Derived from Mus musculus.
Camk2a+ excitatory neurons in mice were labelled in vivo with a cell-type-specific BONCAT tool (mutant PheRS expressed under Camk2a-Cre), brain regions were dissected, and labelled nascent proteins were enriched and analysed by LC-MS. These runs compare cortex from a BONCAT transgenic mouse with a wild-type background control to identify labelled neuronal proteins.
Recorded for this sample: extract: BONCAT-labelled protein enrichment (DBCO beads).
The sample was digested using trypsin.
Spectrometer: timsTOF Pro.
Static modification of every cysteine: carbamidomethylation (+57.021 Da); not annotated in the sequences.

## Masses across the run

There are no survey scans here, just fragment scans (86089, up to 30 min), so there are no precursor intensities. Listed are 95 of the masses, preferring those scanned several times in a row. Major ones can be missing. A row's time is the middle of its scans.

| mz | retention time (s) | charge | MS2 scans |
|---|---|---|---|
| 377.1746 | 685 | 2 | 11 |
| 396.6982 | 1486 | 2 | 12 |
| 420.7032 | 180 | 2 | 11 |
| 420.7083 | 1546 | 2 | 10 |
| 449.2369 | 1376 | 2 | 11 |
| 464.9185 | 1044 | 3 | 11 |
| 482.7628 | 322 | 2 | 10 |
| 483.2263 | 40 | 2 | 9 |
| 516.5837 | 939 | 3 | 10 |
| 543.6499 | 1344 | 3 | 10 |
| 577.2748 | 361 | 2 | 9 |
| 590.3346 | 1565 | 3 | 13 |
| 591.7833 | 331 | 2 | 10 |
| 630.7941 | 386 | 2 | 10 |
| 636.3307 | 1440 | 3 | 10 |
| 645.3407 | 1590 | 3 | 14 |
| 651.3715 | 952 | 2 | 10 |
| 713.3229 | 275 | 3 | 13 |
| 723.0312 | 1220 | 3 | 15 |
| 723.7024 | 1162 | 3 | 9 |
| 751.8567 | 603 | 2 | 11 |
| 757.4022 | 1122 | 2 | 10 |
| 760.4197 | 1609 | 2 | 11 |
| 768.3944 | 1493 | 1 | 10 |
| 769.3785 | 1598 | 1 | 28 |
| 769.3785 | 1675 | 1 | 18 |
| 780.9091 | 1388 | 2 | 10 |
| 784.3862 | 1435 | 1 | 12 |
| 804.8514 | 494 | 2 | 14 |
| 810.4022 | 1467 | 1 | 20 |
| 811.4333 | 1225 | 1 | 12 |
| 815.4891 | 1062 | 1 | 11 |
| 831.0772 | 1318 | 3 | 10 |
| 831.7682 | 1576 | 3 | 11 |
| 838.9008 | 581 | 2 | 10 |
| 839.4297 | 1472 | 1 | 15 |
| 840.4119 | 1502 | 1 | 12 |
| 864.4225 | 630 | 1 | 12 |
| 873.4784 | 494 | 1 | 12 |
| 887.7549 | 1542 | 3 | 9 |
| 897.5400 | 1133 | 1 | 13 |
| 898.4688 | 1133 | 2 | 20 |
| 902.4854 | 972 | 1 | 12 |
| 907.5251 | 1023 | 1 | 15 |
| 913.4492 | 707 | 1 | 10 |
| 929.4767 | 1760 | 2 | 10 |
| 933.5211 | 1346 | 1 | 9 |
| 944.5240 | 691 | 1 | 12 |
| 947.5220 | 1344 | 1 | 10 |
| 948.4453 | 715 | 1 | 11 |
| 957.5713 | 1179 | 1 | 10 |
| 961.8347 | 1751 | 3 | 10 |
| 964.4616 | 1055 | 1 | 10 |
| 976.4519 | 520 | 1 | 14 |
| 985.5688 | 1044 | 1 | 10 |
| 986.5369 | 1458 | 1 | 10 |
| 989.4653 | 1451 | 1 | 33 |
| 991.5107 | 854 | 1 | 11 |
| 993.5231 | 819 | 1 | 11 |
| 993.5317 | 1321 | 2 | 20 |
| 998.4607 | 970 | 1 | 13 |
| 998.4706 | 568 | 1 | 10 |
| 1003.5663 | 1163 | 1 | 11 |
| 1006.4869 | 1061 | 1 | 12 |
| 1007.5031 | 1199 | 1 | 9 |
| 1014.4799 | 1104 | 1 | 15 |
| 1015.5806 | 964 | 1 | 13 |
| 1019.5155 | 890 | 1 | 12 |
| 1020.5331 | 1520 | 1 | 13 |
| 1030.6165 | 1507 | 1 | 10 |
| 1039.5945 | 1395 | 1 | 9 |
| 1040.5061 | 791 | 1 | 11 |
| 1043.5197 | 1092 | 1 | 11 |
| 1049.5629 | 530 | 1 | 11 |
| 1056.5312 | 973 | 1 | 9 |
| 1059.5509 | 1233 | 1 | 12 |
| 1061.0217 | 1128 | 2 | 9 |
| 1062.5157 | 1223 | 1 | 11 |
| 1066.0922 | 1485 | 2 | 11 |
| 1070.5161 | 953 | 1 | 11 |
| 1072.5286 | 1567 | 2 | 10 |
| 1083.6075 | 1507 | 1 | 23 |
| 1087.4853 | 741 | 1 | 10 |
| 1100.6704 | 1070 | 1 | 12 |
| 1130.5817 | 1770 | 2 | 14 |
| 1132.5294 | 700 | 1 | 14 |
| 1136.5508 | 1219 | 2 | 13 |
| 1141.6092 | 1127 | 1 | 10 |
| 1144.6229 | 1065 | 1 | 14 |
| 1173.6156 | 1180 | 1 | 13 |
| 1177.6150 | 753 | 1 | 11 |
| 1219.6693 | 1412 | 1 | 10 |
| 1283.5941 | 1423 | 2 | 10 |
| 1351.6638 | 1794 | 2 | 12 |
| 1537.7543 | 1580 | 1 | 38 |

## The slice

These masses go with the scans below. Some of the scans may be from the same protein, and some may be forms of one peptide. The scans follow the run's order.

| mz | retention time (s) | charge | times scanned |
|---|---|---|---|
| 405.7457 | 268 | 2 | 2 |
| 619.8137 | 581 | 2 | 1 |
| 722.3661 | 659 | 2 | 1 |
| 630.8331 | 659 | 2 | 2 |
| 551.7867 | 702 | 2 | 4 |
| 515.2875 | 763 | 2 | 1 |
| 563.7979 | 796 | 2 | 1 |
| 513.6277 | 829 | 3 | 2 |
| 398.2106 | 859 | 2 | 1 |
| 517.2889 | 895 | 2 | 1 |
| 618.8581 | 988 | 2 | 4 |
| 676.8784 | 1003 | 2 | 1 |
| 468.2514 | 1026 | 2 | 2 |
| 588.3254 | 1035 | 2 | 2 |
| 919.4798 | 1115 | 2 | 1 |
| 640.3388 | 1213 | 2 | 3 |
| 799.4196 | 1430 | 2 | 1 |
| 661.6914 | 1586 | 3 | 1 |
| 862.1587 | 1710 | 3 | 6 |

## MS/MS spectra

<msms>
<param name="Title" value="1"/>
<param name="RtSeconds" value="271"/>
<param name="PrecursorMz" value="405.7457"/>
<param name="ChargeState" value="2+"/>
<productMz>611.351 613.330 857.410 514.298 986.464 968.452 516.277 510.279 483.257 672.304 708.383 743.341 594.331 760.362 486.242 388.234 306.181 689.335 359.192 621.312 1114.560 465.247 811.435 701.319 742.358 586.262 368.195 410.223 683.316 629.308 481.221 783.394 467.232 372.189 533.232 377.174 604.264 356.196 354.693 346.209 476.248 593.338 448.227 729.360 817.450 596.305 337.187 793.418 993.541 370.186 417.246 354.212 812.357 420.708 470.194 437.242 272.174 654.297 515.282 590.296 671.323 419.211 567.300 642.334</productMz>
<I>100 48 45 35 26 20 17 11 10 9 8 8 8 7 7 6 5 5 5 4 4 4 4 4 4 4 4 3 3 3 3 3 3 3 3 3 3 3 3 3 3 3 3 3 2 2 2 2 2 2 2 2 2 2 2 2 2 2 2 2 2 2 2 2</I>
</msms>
Peak labels:
* 346.209 = y3
* 417.246 = y4
* 514.298 = y5
* 611.351 = y6
* 306.181 = y6^2+
* 594.331 = y6-NH3
* 337.187 = int. PPAA
* 368.195 = int. PAAQ
* 465.247 = int. PPAAQ
Putative peptide: AKPPAAQK (high)
Source protein: RasGEF domain family, member 1A (Rasgef1a, A0A0N4SVR5)

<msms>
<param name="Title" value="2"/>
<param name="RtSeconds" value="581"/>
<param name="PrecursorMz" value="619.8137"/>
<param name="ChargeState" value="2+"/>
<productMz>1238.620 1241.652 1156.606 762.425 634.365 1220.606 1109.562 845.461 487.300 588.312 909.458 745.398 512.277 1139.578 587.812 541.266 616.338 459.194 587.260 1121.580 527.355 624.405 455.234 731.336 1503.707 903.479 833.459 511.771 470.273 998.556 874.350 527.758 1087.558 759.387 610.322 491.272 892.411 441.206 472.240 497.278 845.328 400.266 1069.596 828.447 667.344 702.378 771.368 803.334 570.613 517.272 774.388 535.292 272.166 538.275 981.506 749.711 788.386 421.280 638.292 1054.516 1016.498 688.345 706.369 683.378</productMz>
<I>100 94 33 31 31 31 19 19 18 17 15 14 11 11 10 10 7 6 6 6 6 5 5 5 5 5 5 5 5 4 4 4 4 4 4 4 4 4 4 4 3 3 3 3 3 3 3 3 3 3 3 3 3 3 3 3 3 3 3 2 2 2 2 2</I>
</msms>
Peak labels:
* 400.266 = y3
* 487.300 = y4
* 634.365 = y5
* 762.425 = y6
* 909.458 = y7
* 455.234 = y7^2+
* 511.771 = y8^2+
* 1109.562 = y9
* 470.273 = y4-NH3
* 745.398 = y6-NH3
* 845.461 = y7-CH4SO
* 459.194 = b4-H2O
* 587.812 = precursor-CH4SO^2+
* 1238.620 = precursor
Putative peptide: ESLM[+15.9949]QFSKPR (very high)
Source protein: Regulator of nonsense transcripts 1 (Upf1, Q9EPU0)

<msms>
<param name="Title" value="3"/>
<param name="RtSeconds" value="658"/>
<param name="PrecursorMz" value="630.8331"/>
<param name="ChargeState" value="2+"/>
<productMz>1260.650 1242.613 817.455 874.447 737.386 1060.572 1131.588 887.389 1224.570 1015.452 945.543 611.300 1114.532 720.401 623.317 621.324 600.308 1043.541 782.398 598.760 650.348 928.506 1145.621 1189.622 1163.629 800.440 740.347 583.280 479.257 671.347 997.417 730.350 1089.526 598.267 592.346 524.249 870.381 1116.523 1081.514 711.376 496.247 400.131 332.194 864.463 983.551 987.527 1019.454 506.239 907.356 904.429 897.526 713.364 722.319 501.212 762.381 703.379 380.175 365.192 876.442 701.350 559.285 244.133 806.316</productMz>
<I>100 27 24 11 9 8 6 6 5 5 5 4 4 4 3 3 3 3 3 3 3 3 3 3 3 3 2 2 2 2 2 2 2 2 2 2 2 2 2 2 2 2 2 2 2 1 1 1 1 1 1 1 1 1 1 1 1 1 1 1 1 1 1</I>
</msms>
Peak labels:
* 332.194 = y3
* 479.257 = y4
* 592.346 = y5
* 720.401 = y6
* 817.455 = y7
* 945.543 = y8
* 1060.572 = y9
* 1189.622 = y10
* 782.398 = b7
* 1114.532 = b10
* 703.379 = y6-NH3
* 800.440 = y7-NH3
* 928.506 = y8-NH3
* 1043.541 = y9-NH3
* 1260.650 = precursor
* 600.308 = int. PQLFN
* 671.347 = int. PQLFNA
Putative peptide: AEDKPQLFNAK (very high)
Source protein: Protein FAM171B (Fam171b, Q14CH0)

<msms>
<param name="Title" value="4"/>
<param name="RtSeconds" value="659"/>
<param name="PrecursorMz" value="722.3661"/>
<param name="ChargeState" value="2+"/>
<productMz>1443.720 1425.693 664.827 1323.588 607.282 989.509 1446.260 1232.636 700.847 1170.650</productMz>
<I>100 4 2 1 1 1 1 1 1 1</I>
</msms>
Peak labels:
* 1443.720 = precursor
Putative peptide: RYLTGTEEVYGR (low)
Source protein: Protein FAM171B (Fam171b, Q14CH0), if the peptide is right

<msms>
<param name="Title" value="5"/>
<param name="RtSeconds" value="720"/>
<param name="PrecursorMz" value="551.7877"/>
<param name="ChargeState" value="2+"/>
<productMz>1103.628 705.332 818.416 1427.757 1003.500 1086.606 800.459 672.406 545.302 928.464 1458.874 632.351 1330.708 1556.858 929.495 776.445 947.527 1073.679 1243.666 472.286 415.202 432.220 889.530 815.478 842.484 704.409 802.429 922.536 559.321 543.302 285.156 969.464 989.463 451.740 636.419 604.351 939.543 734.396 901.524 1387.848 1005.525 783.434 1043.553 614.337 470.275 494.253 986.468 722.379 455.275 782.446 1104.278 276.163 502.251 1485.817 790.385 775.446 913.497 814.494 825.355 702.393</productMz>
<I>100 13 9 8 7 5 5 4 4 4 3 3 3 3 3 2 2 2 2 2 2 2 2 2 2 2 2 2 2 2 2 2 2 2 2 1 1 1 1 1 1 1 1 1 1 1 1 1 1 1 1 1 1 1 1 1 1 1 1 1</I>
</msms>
Peak labels:
* 432.220 = y3
* 545.302 = y4
* 705.332 = y5
* 818.416 = y6
* 1003.500 = y8
* 502.251 = y8^2+
* 285.156 = b3
* 928.464 = b8
* 986.468 = y8-NH3
Putative peptide: VGQICLEQR (very high)
Source protein: RasGEF domain family, member 1A (Rasgef1a, A0A0N4SVR5)

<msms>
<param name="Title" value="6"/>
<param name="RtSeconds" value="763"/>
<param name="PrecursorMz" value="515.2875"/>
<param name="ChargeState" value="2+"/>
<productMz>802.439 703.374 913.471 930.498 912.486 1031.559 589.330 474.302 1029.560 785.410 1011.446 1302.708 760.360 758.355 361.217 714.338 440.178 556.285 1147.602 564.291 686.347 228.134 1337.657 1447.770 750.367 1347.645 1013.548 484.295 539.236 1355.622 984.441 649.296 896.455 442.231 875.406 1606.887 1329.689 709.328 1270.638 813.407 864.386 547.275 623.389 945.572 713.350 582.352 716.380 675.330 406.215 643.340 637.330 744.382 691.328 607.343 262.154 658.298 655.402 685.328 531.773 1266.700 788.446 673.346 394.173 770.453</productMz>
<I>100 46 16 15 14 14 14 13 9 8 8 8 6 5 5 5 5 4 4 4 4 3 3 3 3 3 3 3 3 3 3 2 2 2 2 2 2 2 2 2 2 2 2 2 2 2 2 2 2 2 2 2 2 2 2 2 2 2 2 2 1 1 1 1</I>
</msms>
Peak labels:
* 262.154 = y2
* 361.217 = y3
* 474.302 = y4
* 589.330 = y5
* 703.374 = y6
* 802.439 = y7
* 930.498 = y8
* 228.134 = b2
* 686.347 = y6-NH3
* 785.410 = y7-NH3
* 912.486 = y8-H2O
* 913.471 = y8-NH3
* 1029.560 = precursor
* 442.231 = int. VNDI
Putative peptide: VQVNDIVSR (very high)
Source protein: Protein FAM171B (Fam171b, Q14CH0)

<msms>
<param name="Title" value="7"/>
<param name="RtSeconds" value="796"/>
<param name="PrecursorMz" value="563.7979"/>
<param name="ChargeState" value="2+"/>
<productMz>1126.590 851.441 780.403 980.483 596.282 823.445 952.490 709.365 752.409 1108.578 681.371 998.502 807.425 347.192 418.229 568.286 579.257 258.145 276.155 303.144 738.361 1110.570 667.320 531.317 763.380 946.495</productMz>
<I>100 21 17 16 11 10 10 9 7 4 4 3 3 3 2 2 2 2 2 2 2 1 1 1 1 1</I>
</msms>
Peak labels:
* 276.155 = y2
* 347.192 = y3
* 418.229 = y4
* 531.317 = y5
* 807.425 = y7
* 596.282 = b4
* 709.365 = b5
* 780.403 = b6
* 851.441 = b7
* 980.483 = b8
* 258.145 = y2-H2O
* 946.495 = y8-NH3
* 303.144 = b2-NH3
* 579.257 = b4-NH3
* 763.380 = b6-NH3
* 568.286 = a4
* 681.371 = a5
* 752.409 = a6
* 823.445 = a7
* 952.490 = a8
* 1126.590 = precursor
Putative peptide: YRFEIAAEK (very high)
Source protein: Phytanoyl-CoA hydroxylase-interacting protein-like (Phyhipl, Q8BGT8)

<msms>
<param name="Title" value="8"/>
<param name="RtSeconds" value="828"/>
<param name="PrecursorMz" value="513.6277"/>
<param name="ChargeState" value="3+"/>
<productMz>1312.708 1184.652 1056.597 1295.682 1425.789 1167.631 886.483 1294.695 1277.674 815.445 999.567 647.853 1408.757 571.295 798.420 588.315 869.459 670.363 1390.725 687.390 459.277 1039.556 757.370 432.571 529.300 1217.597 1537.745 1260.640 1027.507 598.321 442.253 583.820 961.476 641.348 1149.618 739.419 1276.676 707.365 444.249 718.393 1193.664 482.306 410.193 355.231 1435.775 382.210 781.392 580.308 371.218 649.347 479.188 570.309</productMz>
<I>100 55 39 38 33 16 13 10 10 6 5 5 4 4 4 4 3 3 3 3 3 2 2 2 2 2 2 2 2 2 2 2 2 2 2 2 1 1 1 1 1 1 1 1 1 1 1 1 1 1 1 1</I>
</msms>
Peak labels:
* 459.277 = y4
* 588.315 = y5
* 687.390 = y6
* 815.445 = y7
* 886.483 = y8
* 999.567 = y9
* 1056.597 = y10
* 1184.652 = y11
* 1312.708 = y12
* 1425.789 = y13
* 355.231 = b3
* 371.218 = y3-NH3
* 442.253 = y4-NH3
* 570.309 = y5-H2O
* 571.295 = y5-NH3
* 670.363 = y6-NH3
* 798.420 = y7-NH3
* 869.459 = y8-NH3
* 1039.556 = y10-NH3
* 1167.631 = y11-NH3
* 583.820 = y11-H2O^2+
* 1294.695 = y12-H2O
* 1295.682 = y12-NH3
* 647.853 = y12-H2O^2+
* 1408.757 = y13-NH3
Putative peptide: LLQQGLAQVEAGRR (very high)
Source protein: Neurosecretory protein VGF (Vgf, Q0VGU4)

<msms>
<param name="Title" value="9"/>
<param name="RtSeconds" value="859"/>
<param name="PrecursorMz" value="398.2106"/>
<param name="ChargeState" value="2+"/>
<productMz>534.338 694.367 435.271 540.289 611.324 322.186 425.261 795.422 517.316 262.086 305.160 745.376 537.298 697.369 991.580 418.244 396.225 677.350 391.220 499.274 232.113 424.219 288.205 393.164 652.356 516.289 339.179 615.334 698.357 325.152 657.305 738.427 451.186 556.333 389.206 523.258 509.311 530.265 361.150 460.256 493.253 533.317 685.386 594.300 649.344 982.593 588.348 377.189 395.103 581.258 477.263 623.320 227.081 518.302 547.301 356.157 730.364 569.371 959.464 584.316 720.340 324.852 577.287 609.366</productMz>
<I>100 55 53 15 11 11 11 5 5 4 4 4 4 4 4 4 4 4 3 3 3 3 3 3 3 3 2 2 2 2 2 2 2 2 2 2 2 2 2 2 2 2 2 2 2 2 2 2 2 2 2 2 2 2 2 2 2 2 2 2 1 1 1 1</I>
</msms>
Peak labels: no assignments
Putative peptide: no reliable match

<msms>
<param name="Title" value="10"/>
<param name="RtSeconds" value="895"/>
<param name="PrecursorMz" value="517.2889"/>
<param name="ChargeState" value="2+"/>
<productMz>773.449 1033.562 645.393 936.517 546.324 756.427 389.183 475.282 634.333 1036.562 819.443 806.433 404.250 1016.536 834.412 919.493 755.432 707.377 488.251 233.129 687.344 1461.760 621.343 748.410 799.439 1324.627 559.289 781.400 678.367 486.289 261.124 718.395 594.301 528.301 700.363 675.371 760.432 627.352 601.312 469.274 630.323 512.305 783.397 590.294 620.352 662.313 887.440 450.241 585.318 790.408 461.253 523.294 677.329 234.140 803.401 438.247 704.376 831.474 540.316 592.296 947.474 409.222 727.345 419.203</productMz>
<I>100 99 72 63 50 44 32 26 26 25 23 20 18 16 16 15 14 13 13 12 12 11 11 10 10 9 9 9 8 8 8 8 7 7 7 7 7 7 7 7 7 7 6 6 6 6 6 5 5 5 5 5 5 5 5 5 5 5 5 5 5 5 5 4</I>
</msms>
Peak labels:
* 404.250 = y3
* 475.282 = y4
* 546.324 = y5
* 806.433 = y7
* 488.251 = b4
* 559.289 = b5
* 630.323 = b6
* 528.301 = y5-H2O
* 1033.562 = precursor
Putative peptide: VQLM[+15.9949]AAEKK (high)
Source protein: E3 ubiquitin-protein ligase BRE1A (Rnf20, Q5DTM8)

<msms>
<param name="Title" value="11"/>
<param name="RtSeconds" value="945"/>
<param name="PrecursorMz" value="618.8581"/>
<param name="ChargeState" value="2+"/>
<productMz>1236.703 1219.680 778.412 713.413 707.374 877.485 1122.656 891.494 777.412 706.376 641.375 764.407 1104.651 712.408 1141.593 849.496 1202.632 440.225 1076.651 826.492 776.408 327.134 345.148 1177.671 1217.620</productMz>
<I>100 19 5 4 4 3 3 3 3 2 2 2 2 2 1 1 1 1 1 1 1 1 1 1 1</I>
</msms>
Peak labels:
* 1104.651 = b9
* 764.407 = b6-NH3
* 877.485 = b7-NH3
* 1076.651 = a9
* 1236.703 = precursor
Putative peptide: REERPLIPLN (low)
Source protein: Protein FAM171B (Fam171b, Q14CH0), if the peptide is right

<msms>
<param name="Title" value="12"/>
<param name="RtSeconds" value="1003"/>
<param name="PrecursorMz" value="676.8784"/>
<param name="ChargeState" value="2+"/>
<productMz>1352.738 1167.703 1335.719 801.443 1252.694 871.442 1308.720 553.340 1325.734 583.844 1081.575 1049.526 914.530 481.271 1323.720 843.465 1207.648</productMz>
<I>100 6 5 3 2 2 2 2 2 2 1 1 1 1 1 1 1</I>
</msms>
Peak labels:
* 553.340 = y5
* 583.844 = y10^2+
* 871.442 = b8
* 1081.575 = b10
* 1352.738 = precursor
Putative peptide: ADRWTAVAPLPR (high)
Source protein: Kelch repeat and BTB domain-containing protein 11 (Kbtbd11, Q8BNW9)

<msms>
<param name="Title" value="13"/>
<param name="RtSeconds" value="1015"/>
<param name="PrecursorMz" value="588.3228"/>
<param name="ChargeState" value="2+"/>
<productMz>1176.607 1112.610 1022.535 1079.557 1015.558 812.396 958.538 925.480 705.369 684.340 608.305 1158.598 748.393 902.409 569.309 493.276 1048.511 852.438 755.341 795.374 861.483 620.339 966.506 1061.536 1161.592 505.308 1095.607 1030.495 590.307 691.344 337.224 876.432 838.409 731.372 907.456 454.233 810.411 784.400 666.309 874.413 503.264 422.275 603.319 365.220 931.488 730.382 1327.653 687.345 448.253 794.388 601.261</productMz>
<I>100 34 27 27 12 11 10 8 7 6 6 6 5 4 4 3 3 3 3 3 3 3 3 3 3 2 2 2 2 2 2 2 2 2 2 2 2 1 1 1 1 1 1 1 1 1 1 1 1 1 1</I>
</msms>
Peak labels: no assignments
Putative peptide: unknown

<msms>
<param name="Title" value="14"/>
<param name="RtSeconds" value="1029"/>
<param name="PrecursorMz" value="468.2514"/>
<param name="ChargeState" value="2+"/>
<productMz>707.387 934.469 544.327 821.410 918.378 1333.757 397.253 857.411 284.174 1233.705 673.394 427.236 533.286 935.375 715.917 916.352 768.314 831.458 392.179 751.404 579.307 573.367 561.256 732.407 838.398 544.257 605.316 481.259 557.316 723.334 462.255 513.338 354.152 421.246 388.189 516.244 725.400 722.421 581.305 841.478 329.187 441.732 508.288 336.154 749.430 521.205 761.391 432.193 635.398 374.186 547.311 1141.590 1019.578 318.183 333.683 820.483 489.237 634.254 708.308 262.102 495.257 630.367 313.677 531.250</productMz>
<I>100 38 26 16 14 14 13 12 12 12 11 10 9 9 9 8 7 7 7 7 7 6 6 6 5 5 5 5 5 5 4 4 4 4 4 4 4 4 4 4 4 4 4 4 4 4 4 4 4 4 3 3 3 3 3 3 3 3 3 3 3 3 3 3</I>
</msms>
Peak labels:
* 284.174 = y2
* 397.253 = y3
* 544.327 = y4
* 707.387 = y5
* 820.483 = y6
* 392.179 = b3
Putative peptide: DIYFLHK (high)
Source protein: RasGEF domain family, member 1A (Rasgef1a, A0A0N4SVR5)

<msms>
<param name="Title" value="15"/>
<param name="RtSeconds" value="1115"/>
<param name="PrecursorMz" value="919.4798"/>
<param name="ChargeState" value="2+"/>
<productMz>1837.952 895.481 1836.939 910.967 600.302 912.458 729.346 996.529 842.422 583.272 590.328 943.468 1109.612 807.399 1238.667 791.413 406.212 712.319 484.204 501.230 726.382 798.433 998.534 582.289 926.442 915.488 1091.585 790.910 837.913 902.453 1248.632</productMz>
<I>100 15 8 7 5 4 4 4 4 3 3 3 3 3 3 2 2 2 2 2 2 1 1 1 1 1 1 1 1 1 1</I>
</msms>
Peak labels:
* 406.212 = y3
* 590.328 = y5
* 798.433 = y7
* 895.481 = y8
* 996.529 = y9
* 1109.612 = y10
* 1238.667 = y11
* 726.382 = y13^2+
* 790.910 = y14^2+
* 501.230 = b5
* 600.302 = b6
* 729.346 = b7
* 842.422 = b8
* 943.468 = b9
* 1248.632 = b12
* 1091.585 = y10-H2O
* 484.204 = b5-NH3
* 582.289 = b6-H2O
* 583.272 = b6-NH3
* 712.319 = b7-NH3
* 926.442 = b9-NH3
* 837.913 = b16-NH3^2+
* 910.967 = precursor-NH3^2+
* 1837.952 = precursor
Putative peptide: SGLENVELTPHAAICVK (very high)
Source protein: Protein FAM171B (Fam171b, Q14CH0)

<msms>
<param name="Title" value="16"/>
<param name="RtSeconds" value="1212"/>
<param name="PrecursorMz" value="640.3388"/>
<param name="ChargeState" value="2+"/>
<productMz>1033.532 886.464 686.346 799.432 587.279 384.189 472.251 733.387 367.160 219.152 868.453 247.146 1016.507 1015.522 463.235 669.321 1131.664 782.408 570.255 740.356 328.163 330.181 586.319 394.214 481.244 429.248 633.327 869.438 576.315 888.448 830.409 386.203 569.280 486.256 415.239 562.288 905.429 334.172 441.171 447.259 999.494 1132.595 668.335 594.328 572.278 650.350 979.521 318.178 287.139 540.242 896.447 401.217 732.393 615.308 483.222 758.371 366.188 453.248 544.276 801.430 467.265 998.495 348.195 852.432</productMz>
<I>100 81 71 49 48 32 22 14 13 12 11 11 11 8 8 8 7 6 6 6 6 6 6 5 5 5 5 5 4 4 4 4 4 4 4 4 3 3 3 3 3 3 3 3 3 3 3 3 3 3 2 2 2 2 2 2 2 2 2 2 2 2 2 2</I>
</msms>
Peak labels:
* 758.371 = y6
* 886.464 = y7
* 1033.532 = y8
* 1132.595 = y9
* 247.146 = b2
* 394.214 = b3
* 287.139 = y2-NH3
* 740.356 = y6-H2O
* 868.453 = y7-H2O
* 869.438 = y7-NH3
* 1015.522 = y8-H2O
* 1016.507 = y8-NH3
* 415.239 = b7-H2O^2+
* 544.276 = b9-H2O^2+
* 219.152 = a2
Putative peptide: FVFKVPEEER (high)
Source protein: Serine/threonine-protein kinase MRCK beta (Cdc42bpb, Q7TT50)

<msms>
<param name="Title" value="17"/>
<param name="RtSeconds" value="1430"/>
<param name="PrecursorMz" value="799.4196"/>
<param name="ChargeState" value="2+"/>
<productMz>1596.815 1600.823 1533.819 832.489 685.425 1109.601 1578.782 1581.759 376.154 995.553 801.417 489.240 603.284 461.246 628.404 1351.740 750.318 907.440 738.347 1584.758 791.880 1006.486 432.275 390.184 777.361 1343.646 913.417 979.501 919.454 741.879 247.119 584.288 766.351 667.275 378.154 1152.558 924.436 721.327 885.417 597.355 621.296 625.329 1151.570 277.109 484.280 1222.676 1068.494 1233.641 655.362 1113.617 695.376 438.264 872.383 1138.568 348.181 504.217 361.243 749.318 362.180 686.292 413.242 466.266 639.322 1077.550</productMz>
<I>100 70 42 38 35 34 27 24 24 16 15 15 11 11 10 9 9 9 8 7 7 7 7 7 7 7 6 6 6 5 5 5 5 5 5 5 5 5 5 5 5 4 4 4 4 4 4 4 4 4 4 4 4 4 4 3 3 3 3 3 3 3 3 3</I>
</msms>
Peak labels:
* 361.243 = y3
* 432.275 = y4
* 628.404 = y6
* 685.425 = y7
* 832.489 = y8
* 995.553 = y9
* 1109.601 = y10
* 1222.676 = y11
* 1351.740 = y12
* 376.154 = b3
* 489.240 = b4
* 603.284 = b5
* 766.351 = b6
* 913.417 = b7
* 749.318 = b6-NH3
* 461.246 = a4
* 738.347 = a6
* 885.417 = a7
Putative peptide: VM[+15.9949]EINYFGPVALTK (very high)
Source protein: Dehydrogenase/reductase SDR family member 7B (Dhrs7b, Q99J47)

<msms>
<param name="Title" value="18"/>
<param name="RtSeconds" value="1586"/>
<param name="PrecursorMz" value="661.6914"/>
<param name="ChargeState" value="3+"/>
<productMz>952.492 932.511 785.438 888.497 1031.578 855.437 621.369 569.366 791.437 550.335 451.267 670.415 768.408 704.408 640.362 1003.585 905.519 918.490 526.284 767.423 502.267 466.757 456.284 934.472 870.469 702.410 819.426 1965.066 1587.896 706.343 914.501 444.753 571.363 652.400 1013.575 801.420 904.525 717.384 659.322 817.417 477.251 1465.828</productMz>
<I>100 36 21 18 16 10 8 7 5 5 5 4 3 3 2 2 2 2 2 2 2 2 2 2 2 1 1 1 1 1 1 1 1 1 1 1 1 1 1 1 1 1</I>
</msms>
Peak labels:
* 451.267 = y3
* 550.335 = y4
* 621.369 = y5
* 768.408 = y6
* 855.437 = y7
* 952.492 = y8
* 526.284 = y9^2+
* 870.469 = y15^2+
* 456.284 = b4
* 569.366 = b5
* 670.415 = b6
* 785.438 = b7
* 932.511 = b8
* 466.757 = b8^2+
* 1031.578 = b9
* 704.408 = y6-CH4SO
* 791.437 = y7-CH4SO
* 888.497 = y8-CH4SO
* 934.472 = y8-H2O
* 652.400 = b6-H2O
* 767.423 = b7-H2O
* 914.501 = b8-H2O
* 1013.575 = b9-H2O
* 1003.585 = a9
* 640.362 = precursor-CH4SO^3+
Putative peptide: KDVLLTDFVPSM[+15.9949]AVYIR (very high)
Source protein: Dehydrogenase/reductase SDR family member 7B (Dhrs7b, Q99J47)

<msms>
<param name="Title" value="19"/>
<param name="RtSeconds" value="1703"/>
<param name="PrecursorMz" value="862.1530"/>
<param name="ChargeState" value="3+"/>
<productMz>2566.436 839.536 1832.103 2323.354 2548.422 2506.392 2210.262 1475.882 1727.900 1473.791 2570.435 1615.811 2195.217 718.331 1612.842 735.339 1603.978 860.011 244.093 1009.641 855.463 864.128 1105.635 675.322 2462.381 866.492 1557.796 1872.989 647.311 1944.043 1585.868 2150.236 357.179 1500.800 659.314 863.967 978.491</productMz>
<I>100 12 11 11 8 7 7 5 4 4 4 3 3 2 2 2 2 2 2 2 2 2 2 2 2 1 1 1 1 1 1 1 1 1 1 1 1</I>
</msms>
Peak labels: no assignments
Putative peptide: not identified

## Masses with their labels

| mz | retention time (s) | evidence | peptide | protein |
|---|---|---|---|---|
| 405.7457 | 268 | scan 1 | AKPPAAQK | Rasgef1a |
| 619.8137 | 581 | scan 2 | ESLM[+15.9949]QFSKPR | Upf1 |
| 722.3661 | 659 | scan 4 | RYLTGTEEVYGR (uncertain) | Fam171b, if the peptide is right |
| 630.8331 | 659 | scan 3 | AEDKPQLFNAK | Fam171b |
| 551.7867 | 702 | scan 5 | VGQICLEQR | Rasgef1a |
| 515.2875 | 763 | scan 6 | VQVNDIVSR | Fam171b |
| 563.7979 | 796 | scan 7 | YRFEIAAEK | Phyhipl |
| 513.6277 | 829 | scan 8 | LLQQGLAQVEAGRR | Vgf |
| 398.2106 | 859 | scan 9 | unknown | - |
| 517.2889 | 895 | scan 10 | VQLM[+15.9949]AAEKK | Rnf20 |
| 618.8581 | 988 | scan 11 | REERPLIPLN (uncertain) | Fam171b, if the peptide is right |
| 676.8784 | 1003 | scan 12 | ADRWTAVAPLPR | Kbtbd11 |
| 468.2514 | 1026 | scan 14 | DIYFLHK | Rasgef1a |
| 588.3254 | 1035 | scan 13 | unknown | - |
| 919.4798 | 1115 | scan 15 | SGLENVELTPHAAICVK | Fam171b |
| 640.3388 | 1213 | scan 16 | FVFKVPEEER | Cdc42bpb |
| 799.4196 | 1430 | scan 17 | VM[+15.9949]EINYFGPVALTK | Dhrs7b |
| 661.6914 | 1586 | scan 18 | KDVLLTDFVPSM[+15.9949]AVYIR | Dhrs7b |
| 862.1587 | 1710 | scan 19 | unknown | - |

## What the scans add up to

- Scans 1, 5 and 14: 3 peptides of RasGEF domain family, member 1A (Rasgef1a, A0A0N4SVR5). These scans cover residues 98-106, 216-223 and 405-411 of its 498 residues.
- Scans 3, 6 and 15: 3 peptides of Protein FAM171B (Fam171b, Q14CH0). These scans cover residues 88-96, 241-257 and 421-431 of its 825 residues. Scans 4 and 11 may belong here too.
- Scans 17 and 18: 2 peptides of Dehydrogenase/reductase SDR family member 7B (Dhrs7b, Q99J47). These scans cover residues 160-173 and 283-299 of its 323 residues.